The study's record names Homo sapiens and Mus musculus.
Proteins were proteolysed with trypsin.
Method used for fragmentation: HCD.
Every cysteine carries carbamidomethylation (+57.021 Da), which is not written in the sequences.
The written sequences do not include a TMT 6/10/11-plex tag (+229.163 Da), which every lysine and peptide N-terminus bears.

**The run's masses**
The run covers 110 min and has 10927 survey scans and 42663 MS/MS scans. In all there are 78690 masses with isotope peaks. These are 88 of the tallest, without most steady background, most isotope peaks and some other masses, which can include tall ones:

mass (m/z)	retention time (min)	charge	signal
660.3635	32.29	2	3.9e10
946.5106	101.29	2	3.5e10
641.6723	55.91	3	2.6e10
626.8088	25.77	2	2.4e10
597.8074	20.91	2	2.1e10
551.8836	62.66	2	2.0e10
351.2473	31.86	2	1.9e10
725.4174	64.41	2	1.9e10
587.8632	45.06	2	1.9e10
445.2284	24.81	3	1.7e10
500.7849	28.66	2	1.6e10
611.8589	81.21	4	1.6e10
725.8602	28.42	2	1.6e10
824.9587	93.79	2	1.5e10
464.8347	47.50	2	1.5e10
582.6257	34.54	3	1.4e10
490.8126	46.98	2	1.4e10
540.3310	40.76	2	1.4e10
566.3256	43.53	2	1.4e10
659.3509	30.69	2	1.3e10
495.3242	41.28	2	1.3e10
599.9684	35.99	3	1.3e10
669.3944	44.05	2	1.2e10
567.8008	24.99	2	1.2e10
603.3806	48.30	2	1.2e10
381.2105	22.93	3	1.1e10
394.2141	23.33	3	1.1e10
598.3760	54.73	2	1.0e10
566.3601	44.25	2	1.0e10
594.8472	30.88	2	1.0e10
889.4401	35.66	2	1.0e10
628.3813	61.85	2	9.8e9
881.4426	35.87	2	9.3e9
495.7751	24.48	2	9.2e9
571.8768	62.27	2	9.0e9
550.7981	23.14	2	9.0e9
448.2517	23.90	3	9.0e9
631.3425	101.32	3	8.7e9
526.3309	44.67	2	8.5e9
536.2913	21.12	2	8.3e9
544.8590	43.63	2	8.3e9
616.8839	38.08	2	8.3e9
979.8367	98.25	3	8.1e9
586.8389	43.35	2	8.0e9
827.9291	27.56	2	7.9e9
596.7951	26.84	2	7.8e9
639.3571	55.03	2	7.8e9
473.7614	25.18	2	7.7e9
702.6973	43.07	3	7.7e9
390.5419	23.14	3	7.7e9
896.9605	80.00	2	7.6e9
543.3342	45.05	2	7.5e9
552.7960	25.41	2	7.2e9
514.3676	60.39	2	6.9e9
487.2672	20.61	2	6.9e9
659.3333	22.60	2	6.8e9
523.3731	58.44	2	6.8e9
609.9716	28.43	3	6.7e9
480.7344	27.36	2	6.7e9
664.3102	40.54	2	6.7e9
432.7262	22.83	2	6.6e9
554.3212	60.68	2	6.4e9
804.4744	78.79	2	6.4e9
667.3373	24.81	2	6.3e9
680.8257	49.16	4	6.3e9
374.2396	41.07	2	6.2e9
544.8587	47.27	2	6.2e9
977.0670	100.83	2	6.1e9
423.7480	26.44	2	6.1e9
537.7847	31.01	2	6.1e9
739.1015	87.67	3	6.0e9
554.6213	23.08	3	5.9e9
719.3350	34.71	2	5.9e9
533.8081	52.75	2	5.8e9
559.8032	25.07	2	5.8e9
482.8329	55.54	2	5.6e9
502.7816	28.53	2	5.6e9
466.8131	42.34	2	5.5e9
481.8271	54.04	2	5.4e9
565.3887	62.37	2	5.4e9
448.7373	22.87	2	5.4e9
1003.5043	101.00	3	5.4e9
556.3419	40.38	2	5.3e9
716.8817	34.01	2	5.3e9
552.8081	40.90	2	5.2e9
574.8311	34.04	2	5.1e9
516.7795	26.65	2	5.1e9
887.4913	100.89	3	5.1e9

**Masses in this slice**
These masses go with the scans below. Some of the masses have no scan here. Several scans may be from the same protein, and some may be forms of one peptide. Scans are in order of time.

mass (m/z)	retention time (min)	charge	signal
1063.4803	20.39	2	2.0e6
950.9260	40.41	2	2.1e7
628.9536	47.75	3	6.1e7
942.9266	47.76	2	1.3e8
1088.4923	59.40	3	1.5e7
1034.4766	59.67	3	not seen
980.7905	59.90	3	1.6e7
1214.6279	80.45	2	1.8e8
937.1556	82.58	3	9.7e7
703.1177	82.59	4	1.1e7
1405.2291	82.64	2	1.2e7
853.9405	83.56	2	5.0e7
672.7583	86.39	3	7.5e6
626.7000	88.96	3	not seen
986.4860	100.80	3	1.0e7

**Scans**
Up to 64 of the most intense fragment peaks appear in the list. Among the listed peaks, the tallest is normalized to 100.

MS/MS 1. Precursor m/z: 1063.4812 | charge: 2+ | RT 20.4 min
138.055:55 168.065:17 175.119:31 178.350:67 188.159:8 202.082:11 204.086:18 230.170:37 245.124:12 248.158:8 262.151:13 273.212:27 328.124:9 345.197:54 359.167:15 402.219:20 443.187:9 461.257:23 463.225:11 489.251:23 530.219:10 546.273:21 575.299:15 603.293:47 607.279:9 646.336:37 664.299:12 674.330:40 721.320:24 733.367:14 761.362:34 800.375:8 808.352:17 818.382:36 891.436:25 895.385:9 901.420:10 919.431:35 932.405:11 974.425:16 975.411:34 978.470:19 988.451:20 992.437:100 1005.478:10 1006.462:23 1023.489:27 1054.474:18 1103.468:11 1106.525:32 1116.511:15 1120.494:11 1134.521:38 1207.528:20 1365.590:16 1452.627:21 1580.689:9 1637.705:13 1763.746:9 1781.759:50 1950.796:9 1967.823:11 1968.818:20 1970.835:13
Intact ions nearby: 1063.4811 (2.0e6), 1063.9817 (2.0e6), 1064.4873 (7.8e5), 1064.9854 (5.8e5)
Peptide matches:
- DGSGGASGTSQPSSGGGSSNSR (99%)
Protein: Cyclin-dependent kinase 12 (Cdk12, Q14AX6, Mus musculus)
Interpreted peaks: 175.119 = y1; 262.151 = y2; 463.225 = y4; 607.279 = y6; 664.299 = y7; 721.320 = y8; 808.352 = y9; 895.385 = y10; 992.437 = y11; 1120.494 = y12; 1207.528 = y13; 1365.590 = y15; 1452.627 = y16; 1580.689 = y18; 1637.705 = y19; 1781.759 = y21; 345.197 = b1; 402.219 = b2; 489.251 = b3; 546.273 = b4; 603.293 = b5; 674.330 = b6; 761.362 = b7; 818.382 = b8; 919.431 = b9; 1006.462 = b10; 1134.521 = b11; 245.124 = y2-NH3; 359.167 = y3-NH3; 974.425 = y11-H2O; 975.411 = y11-NH3; 1103.468 = y12-NH3; 1763.746 = y21-H2O; 800.375 = b8-H2O; 901.420 = b9-H2O; 988.451 = b10-H2O; 1116.511 = b11-H2O; 461.257 = a3; 575.299 = a5; 646.336 = a6; 733.367 = a7; 891.436 = a9; 978.470 = a10; 1106.525 = a11; 1054.474 = parent-H2O++; 202.082 = SN internal; 443.187 = PSSGGG internal; 230.170 = tag ion

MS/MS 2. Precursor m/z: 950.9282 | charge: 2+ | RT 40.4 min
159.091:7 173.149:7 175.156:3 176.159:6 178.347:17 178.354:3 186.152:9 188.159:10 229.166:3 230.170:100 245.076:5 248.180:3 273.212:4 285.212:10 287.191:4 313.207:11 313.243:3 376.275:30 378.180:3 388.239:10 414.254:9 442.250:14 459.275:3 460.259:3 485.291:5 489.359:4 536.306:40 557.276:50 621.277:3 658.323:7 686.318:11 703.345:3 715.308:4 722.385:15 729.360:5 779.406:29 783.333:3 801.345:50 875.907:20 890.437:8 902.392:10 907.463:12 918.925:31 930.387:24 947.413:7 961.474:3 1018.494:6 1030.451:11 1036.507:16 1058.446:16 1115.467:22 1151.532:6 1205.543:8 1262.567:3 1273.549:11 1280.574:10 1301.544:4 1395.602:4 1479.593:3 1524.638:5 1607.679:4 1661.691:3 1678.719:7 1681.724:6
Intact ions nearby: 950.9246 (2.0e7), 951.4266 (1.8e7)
Peptide matches:
- M[Oxidation]EDEDEQGWCK (99%)
Protein: Protein kinase C and casein kinase substrate in neurons protein 2 (PACSIN2, Q9UNF0)
Interpreted peaks: 376.275 = y1; 536.306 = y2; 722.385 = y3; 779.406 = y4; 907.463 = y5; 1036.507 = y6; 1151.532 = y7; 1280.574 = y8; 1395.602 = y9; 1524.638 = y10; 621.277 = b3; 890.437 = y5-NH3; 1018.494 = y6-H2O; 1262.567 = y8-H2O; 442.250 = b2-CH4SO; 557.276 = b3-CH4SO; 686.318 = b4-CH4SO; 801.345 = b5-CH4SO; 930.387 = b6-CH4SO; 1058.446 = b7-CH4SO; 1115.467 = b8-CH4SO; 1301.544 = b9-CH4SO; 918.925 = parent-CH4SO++; 159.091 = Imm-W; 230.170 = tag ion

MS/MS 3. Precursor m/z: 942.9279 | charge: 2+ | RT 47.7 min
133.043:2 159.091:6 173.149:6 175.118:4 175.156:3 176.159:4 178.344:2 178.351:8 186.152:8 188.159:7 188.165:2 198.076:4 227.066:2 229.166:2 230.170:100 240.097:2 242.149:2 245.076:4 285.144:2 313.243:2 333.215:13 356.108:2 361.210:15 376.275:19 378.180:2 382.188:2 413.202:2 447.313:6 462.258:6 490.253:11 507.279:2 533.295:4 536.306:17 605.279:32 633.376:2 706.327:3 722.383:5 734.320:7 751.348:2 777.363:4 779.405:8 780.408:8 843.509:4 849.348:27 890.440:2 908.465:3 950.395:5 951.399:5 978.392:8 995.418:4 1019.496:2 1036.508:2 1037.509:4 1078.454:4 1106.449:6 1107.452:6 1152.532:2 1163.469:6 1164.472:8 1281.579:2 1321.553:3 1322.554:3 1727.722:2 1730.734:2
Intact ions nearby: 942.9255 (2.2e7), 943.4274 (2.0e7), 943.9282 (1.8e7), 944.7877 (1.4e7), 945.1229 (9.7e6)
Against scan 2, the neutral mass is about 16.00 Da lighter. The peaks in common include that scan's y1, y2, y3, y4 and y6. Moved by the same mass: scan 2's b3 to 605.279.
Peptide matches:
- MEDEDEQGWCK (99%)
Protein: Protein kinase C and casein kinase substrate in neurons protein 2 (PACSIN2, Q9UNF0)
Interpreted peaks: 376.275 = y1; 536.306 = y2; 722.383 = y3; 779.405 = y4; 1036.508 = y6; 361.210 = b1; 490.253 = b2; 605.279 = b3; 734.320 = b4; 849.348 = b5; 978.392 = b6; 1106.449 = b7; 1163.469 = b8; 890.440 = y5-NH3; 333.215 = a1; 462.258 = a2; 706.327 = a4; 950.395 = a6; 1078.454 = a7; 227.066 = ED-H2O internal; 245.076 = ED internal; 133.043 = Imm-C(cam); 159.091 = Imm-W; 230.170 = tag ion; 780.408 = y4 isotope; 951.399 = a6 isotope; 1107.452 = b7 isotope; 1164.472 = b8 isotope

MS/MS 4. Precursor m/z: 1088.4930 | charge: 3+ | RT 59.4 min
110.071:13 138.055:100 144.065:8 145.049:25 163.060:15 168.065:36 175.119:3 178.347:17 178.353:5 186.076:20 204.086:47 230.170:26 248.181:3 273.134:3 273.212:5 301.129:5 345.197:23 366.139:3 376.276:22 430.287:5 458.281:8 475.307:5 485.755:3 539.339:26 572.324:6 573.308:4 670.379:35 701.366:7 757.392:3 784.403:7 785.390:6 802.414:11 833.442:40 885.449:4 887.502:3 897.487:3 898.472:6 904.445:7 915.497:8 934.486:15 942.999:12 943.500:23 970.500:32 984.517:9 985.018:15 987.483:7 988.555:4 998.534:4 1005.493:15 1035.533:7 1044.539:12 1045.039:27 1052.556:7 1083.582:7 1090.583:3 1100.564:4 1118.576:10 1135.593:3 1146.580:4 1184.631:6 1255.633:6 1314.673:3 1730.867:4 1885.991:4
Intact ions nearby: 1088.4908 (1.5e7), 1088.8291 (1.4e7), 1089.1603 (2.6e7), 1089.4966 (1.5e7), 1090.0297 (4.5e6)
Peptide matches:
- DLN[Glycan:HexNAc2Hex6]ETIHYMYK (90%)
Protein: Legumain (LGMN, Q99538)
Interpreted peaks: 376.276 = y1; 539.339 = y2; 670.379 = y3; 833.442 = y4; 970.500 = y5; 485.755 = y5++; 1083.582 = y6; 1184.631 = y7; 345.197 = b1; 458.281 = b2; 572.324 = b3; 701.366 = b4; 802.414 = b5; 915.497 = b6; 1052.556 = b7; 784.403 = b5-H2O; 785.390 = b5-NH3; 897.487 = b6-H2O; 898.472 = b6-NH3; 1035.533 = b7-NH3; 430.287 = a2; 887.502 = a6; 138.055 = ox HexNAc fragment; 144.065 = ox HexNAc fragment; 168.065 = ox HexNAc-2H2O; 186.076 = ox HexNAc-H2O; 204.086 = ox HexNAc; 366.139 = ox HexHexNAc; 942.999 = Y0++; 1044.539 = Y1++; 273.134 = HY-CO internal; 301.129 = HY internal; 110.071 = Imm-H; 230.170 = tag ion; 943.500 = Y0++ isotope; 1045.039 = Y1++ isotope

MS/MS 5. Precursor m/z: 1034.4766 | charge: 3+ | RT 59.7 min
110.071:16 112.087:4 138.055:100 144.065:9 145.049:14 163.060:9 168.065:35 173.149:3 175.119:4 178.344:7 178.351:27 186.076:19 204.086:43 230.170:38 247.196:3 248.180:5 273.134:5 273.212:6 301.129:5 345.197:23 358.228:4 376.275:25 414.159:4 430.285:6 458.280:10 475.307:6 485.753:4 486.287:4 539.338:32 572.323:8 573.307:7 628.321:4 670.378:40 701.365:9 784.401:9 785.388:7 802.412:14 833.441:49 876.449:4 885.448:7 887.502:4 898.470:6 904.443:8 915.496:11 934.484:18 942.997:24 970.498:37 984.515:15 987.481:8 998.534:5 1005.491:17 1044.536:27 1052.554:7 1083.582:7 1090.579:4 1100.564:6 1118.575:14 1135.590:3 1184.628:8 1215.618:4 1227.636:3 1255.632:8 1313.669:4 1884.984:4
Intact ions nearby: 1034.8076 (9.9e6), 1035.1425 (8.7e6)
Peptide matches:
- DLN[Glycan:HexNAc2Hex5]ETIHYMYK (90%)
Protein: Legumain (LGMN, Q99538)
Interpreted peaks: 376.275 = y1; 539.338 = y2; 670.378 = y3; 833.441 = y4; 970.498 = y5; 485.753 = y5++; 1083.582 = y6; 1184.628 = y7; 1313.669 = y8; 345.197 = b1; 458.280 = b2; 572.323 = b3; 701.365 = b4; 802.412 = b5; 915.496 = b6; 1052.554 = b7; 1215.618 = b8; 784.401 = b5-H2O; 785.388 = b5-NH3; 898.470 = b6-NH3; 430.285 = a2; 887.502 = a6; 138.055 = ox HexNAc fragment; 144.065 = ox HexNAc fragment; 168.065 = ox HexNAc-2H2O; 186.076 = ox HexNAc-H2O; 204.086 = ox HexNAc; 942.997 = Y0++; 1044.536 = Y1++; 1884.984 = Y0; 273.134 = HY-CO internal; 301.129 = HY internal; 110.071 = Imm-H; 230.170 = tag ion

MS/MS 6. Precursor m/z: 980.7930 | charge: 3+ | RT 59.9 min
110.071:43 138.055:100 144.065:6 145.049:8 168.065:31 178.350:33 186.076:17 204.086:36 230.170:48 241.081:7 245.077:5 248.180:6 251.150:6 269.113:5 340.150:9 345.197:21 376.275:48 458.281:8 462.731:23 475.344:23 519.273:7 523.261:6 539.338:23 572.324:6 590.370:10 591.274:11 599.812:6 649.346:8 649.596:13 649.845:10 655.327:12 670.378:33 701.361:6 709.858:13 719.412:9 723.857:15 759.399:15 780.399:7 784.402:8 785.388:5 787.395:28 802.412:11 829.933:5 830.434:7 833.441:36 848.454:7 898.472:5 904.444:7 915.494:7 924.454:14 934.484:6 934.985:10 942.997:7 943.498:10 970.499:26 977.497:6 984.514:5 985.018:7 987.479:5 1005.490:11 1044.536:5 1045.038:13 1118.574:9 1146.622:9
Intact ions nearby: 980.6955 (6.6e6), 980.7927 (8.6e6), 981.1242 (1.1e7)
Peptide matches:
- DLN[Glycan:HexNAc2Hex4]ETIHYMYK selected as M+1 (90%)
Protein: Legumain (LGMN, Q99538)
Interpreted peaks: 376.275 = y1; 539.338 = y2; 670.378 = y3; 833.441 = y4; 970.499 = y5; 345.197 = b1; 458.281 = b2; 572.324 = b3; 701.361 = b4; 802.412 = b5; 915.494 = b6; 784.402 = b5-H2O; 785.388 = b5-NH3; 898.472 = b6-NH3; 138.055 = ox HexNAc fragment; 144.065 = ox HexNAc fragment; 168.065 = ox HexNAc-2H2O; 186.076 = ox HexNAc-H2O; 204.086 = ox HexNAc; 942.997 = Y0++; 1044.536 = Y1++; 251.150 = IH internal; 110.071 = Imm-H; 230.170 = tag ion; 943.498 = Y0++ isotope; 1045.038 = Y1++ isotope

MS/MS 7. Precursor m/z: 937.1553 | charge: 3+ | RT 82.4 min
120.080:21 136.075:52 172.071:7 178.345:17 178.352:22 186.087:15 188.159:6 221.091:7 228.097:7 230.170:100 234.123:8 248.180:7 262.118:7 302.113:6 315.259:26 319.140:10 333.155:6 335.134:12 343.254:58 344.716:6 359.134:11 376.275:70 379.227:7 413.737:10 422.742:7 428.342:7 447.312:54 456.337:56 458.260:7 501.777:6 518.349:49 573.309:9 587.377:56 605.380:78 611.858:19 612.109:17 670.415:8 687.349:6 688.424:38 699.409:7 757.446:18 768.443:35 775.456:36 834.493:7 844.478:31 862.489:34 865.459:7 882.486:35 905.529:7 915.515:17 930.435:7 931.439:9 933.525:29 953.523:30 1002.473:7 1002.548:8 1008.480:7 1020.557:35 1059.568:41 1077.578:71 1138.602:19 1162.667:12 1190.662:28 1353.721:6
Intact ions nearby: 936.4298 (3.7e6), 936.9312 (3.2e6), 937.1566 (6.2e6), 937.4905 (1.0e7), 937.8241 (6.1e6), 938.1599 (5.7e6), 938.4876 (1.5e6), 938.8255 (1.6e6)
Peptide matches:
- IIMTSSASGIYGNFGQANYSAAK (90%)
- ILMTSSASGIYGNFGQANYSAAK (5%)
Protein: Peroxisomal multifunctional enzyme type 2 (HSD17B4, P51659)
Interpreted peaks, taking the likeliest candidate: 376.275 = y1; 447.312 = y2; 518.349 = y3; 605.380 = y4; 768.443 = y5; 882.486 = y6; 953.523 = y7; 1138.602 = y9; 343.254 = b1; 456.337 = b2; 587.377 = b3; 688.424 = b4; 775.456 = b5; 862.489 = b6; 933.525 = b7; 1020.557 = b8; 1077.578 = b9; 1190.662 = b10; 1353.721 = b11; 865.459 = y6-NH3; 670.415 = b4-H2O; 757.446 = b5-H2O; 844.478 = b6-H2O; 915.515 = b7-H2O; 1002.548 = b8-H2O; 1059.568 = b9-H2O; 315.259 = a1; 428.342 = a2; 834.493 = a6; 905.529 = a7; 1162.667 = a10; 172.071 = GN internal; 186.087 = GQ internal; 221.091 = YG internal; 234.123 = NF-CO internal; 262.118 = NF internal; 319.140 = GNF internal; 333.155 = FGQ internal; 335.134 = YGN internal; 120.080 = Imm-F; 136.075 = Imm-Y; 230.170 = tag ion

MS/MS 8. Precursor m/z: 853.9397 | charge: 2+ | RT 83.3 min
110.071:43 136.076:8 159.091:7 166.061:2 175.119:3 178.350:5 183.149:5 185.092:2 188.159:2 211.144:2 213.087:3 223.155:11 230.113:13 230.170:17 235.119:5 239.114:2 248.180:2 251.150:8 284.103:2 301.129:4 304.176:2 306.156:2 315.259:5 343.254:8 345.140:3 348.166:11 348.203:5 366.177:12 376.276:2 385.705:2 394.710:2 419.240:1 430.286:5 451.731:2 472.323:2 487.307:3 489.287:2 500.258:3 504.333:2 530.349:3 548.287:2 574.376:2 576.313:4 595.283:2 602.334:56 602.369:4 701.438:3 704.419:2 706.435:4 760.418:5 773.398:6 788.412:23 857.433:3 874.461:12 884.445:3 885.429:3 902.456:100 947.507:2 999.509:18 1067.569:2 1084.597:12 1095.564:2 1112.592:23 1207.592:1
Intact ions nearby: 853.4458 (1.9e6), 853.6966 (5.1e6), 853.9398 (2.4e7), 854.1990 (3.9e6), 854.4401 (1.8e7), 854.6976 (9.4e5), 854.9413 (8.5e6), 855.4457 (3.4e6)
Peptide matches:
- LSGDWNPLHIDPN (99%)
Protein: Peroxisomal multifunctional enzyme type 2 (HSD17B4, P51659)
Interpreted peaks: 230.113 = y2; 345.140 = y3; 595.283 = y5; 343.254 = b1; 430.286 = b2; 487.307 = b3; 602.334 = b4; 788.412 = b5; 902.456 = b6; 999.509 = b7; 1112.592 = b8; 213.087 = y2-NH3; 884.445 = b6-H2O; 885.429 = b6-NH3; 1095.564 = b8-NH3; 315.259 = a1; 760.418 = a5; 874.461 = a6; 1084.597 = a8; 183.149 = PL-CO internal; 211.144 = PL internal; 223.155 = LH-CO internal; 251.150 = LH internal; 301.129 = WN internal; 348.203 = PLH internal; 366.177 = HID internal; 576.313 = PLHID internal; 110.071 = Imm-H; 159.091 = Imm-W; 230.170 = tag ion

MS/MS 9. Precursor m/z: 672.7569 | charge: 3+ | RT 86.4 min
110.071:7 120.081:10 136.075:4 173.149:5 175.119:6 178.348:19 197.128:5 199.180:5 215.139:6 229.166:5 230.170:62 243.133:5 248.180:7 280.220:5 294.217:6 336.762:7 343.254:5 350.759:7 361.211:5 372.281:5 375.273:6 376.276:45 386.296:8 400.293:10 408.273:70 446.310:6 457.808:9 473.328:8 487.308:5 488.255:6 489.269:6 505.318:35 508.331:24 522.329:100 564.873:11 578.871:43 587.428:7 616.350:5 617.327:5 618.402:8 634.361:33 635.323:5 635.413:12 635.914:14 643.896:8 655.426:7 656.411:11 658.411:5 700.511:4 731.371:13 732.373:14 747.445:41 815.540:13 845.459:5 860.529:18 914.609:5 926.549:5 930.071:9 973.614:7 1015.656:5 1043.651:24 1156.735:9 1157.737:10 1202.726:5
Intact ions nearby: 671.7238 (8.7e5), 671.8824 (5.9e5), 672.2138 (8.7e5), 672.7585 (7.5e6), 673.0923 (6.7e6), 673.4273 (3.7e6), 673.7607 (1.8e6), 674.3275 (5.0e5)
Peptide matches:
- KLDVEIILEEK (99%)
Protein: mRNA cap guanine-N(7) methyltransferase (Rnmt, Q9D0L8, Mus musculus)
Interpreted peaks: 376.276 = y1; 505.318 = y2; 634.361 = y3; 747.445 = y4; 860.529 = y5; 973.614 = y6; 487.308 = y6++; 587.428 = b1; 294.217 = b1++; 700.511 = b2; 350.759 = b2++; 815.540 = b3; 408.273 = b3++; 914.609 = b4; 457.808 = b4++; 1043.651 = b5; 522.329 = b5++; 1156.735 = b6; 578.871 = b6++; 635.413 = b7++; 616.350 = y3-H2O; 1015.656 = a5; 215.139 = EI-CO internal; 243.133 = EI internal; 230.170 = tag ion; 635.914 = b7++ isotope; 1157.737 = b6 isotope

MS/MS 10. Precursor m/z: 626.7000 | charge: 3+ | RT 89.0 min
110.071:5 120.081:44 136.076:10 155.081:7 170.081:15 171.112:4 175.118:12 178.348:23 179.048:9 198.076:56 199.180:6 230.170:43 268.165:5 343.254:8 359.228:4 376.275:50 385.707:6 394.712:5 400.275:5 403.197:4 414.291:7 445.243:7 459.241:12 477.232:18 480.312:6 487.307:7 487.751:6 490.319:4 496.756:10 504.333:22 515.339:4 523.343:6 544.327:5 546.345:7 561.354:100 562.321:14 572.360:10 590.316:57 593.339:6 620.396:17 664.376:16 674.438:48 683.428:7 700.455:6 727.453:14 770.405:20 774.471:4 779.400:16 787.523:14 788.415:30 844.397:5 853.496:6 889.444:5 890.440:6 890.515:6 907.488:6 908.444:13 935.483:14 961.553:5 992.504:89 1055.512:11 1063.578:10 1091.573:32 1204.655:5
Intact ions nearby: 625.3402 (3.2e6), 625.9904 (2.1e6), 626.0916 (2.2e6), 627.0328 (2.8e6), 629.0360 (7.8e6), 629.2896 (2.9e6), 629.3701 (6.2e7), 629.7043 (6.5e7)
Peptide matches:
- SCLPTFGVIIGQK (99%)
Protein: Peroxisomal multifunctional enzyme type 2 (HSD17B4, P51659)
Interpreted peaks: 376.275 = y1; 504.333 = y2; 561.354 = y3; 674.438 = y4; 787.523 = y5; 477.232 = b2; 590.316 = b3; 788.415 = b5; 935.483 = b6; 992.504 = b7; 1091.573 = b8; 1204.655 = b9; 487.307 = y2-NH3; 544.327 = y3-NH3; 770.405 = b5-H2O; 562.321 = a3; 907.488 = a6; 1063.578 = a8; 171.112 = IG internal; 403.197 = PTFG internal; 120.081 = Imm-F; 230.170 = tag ion

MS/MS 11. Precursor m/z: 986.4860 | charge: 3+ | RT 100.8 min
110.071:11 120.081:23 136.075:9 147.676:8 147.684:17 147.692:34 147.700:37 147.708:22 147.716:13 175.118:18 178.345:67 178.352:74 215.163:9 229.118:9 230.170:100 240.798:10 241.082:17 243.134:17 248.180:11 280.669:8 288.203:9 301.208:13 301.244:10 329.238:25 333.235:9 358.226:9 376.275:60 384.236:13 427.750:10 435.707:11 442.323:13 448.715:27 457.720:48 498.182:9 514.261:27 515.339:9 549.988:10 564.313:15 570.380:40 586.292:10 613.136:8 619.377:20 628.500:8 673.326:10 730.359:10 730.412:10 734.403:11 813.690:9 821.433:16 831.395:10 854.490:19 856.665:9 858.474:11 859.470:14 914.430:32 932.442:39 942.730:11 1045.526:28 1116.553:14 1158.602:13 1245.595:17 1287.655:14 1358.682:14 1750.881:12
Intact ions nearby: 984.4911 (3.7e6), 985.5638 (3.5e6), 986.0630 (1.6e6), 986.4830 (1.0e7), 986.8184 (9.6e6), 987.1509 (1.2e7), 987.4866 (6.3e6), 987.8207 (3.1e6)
Peptide matches:
- VLQCQEEELTQMVSTMSDGWK (99%)
Protein: BTB/POZ domain-containing protein KCTD5 (KCTD5, Q9NXV2) (or a close relative)
Interpreted peaks: 376.275 = y1; 619.377 = y3; 734.403 = y4; 821.433 = y5; 329.238 = b1; 442.323 = b2; 570.380 = b3; 730.412 = b4; 858.474 = b5; 1116.553 = b7; 1245.595 = b8; 1358.682 = b9; 301.244 = a1; 230.170 = tag ion

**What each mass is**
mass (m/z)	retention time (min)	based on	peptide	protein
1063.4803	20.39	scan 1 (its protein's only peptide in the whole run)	DGSGGASGTSQPSSGGGSSNSR	Cdk12 (rests on one peptide)
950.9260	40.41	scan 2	M[Oxidation]EDEDEQGWCK	PACSIN2
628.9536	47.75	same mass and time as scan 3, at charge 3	MEDEDEQGWCK	PACSIN2
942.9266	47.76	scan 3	MEDEDEQGWCK	PACSIN2
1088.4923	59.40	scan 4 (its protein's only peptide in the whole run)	DLN[Glycan:HexNAc2Hex6]ETIHYMYK	LGMN (rests on one peptide)
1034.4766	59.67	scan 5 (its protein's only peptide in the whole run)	DLN[Glycan:HexNAc2Hex5]ETIHYMYK	LGMN (rests on one peptide)
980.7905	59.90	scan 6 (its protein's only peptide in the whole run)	DLN[Glycan:HexNAc2Hex4]ETIHYMYK selected as M+1	LGMN (rests on one peptide)
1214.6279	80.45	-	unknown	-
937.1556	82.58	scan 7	IIMTSSASGIYGNFGQANYSAAK	HSD17B4
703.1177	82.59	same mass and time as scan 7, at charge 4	IIMTSSASGIYGNFGQANYSAAK	HSD17B4
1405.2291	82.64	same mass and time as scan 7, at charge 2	IIMTSSASGIYGNFGQANYSAAK	HSD17B4
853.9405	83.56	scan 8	LSGDWNPLHIDPN	HSD17B4
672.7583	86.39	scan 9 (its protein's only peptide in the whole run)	KLDVEIILEEK	Rnmt (rests on one peptide)
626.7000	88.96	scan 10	SCLPTFGVIIGQK	HSD17B4
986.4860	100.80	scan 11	VLQCQEEELTQMVSTMSDGWK	KCTD5 (or a close relative)

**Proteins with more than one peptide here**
- Scans 7, 8 and 10: 3 peptides of Peroxisomal multifunctional enzyme type 2 (HSD17B4, P51659). These scans cover residues 146-168, 372-384 and 507-519 of its 736 residues.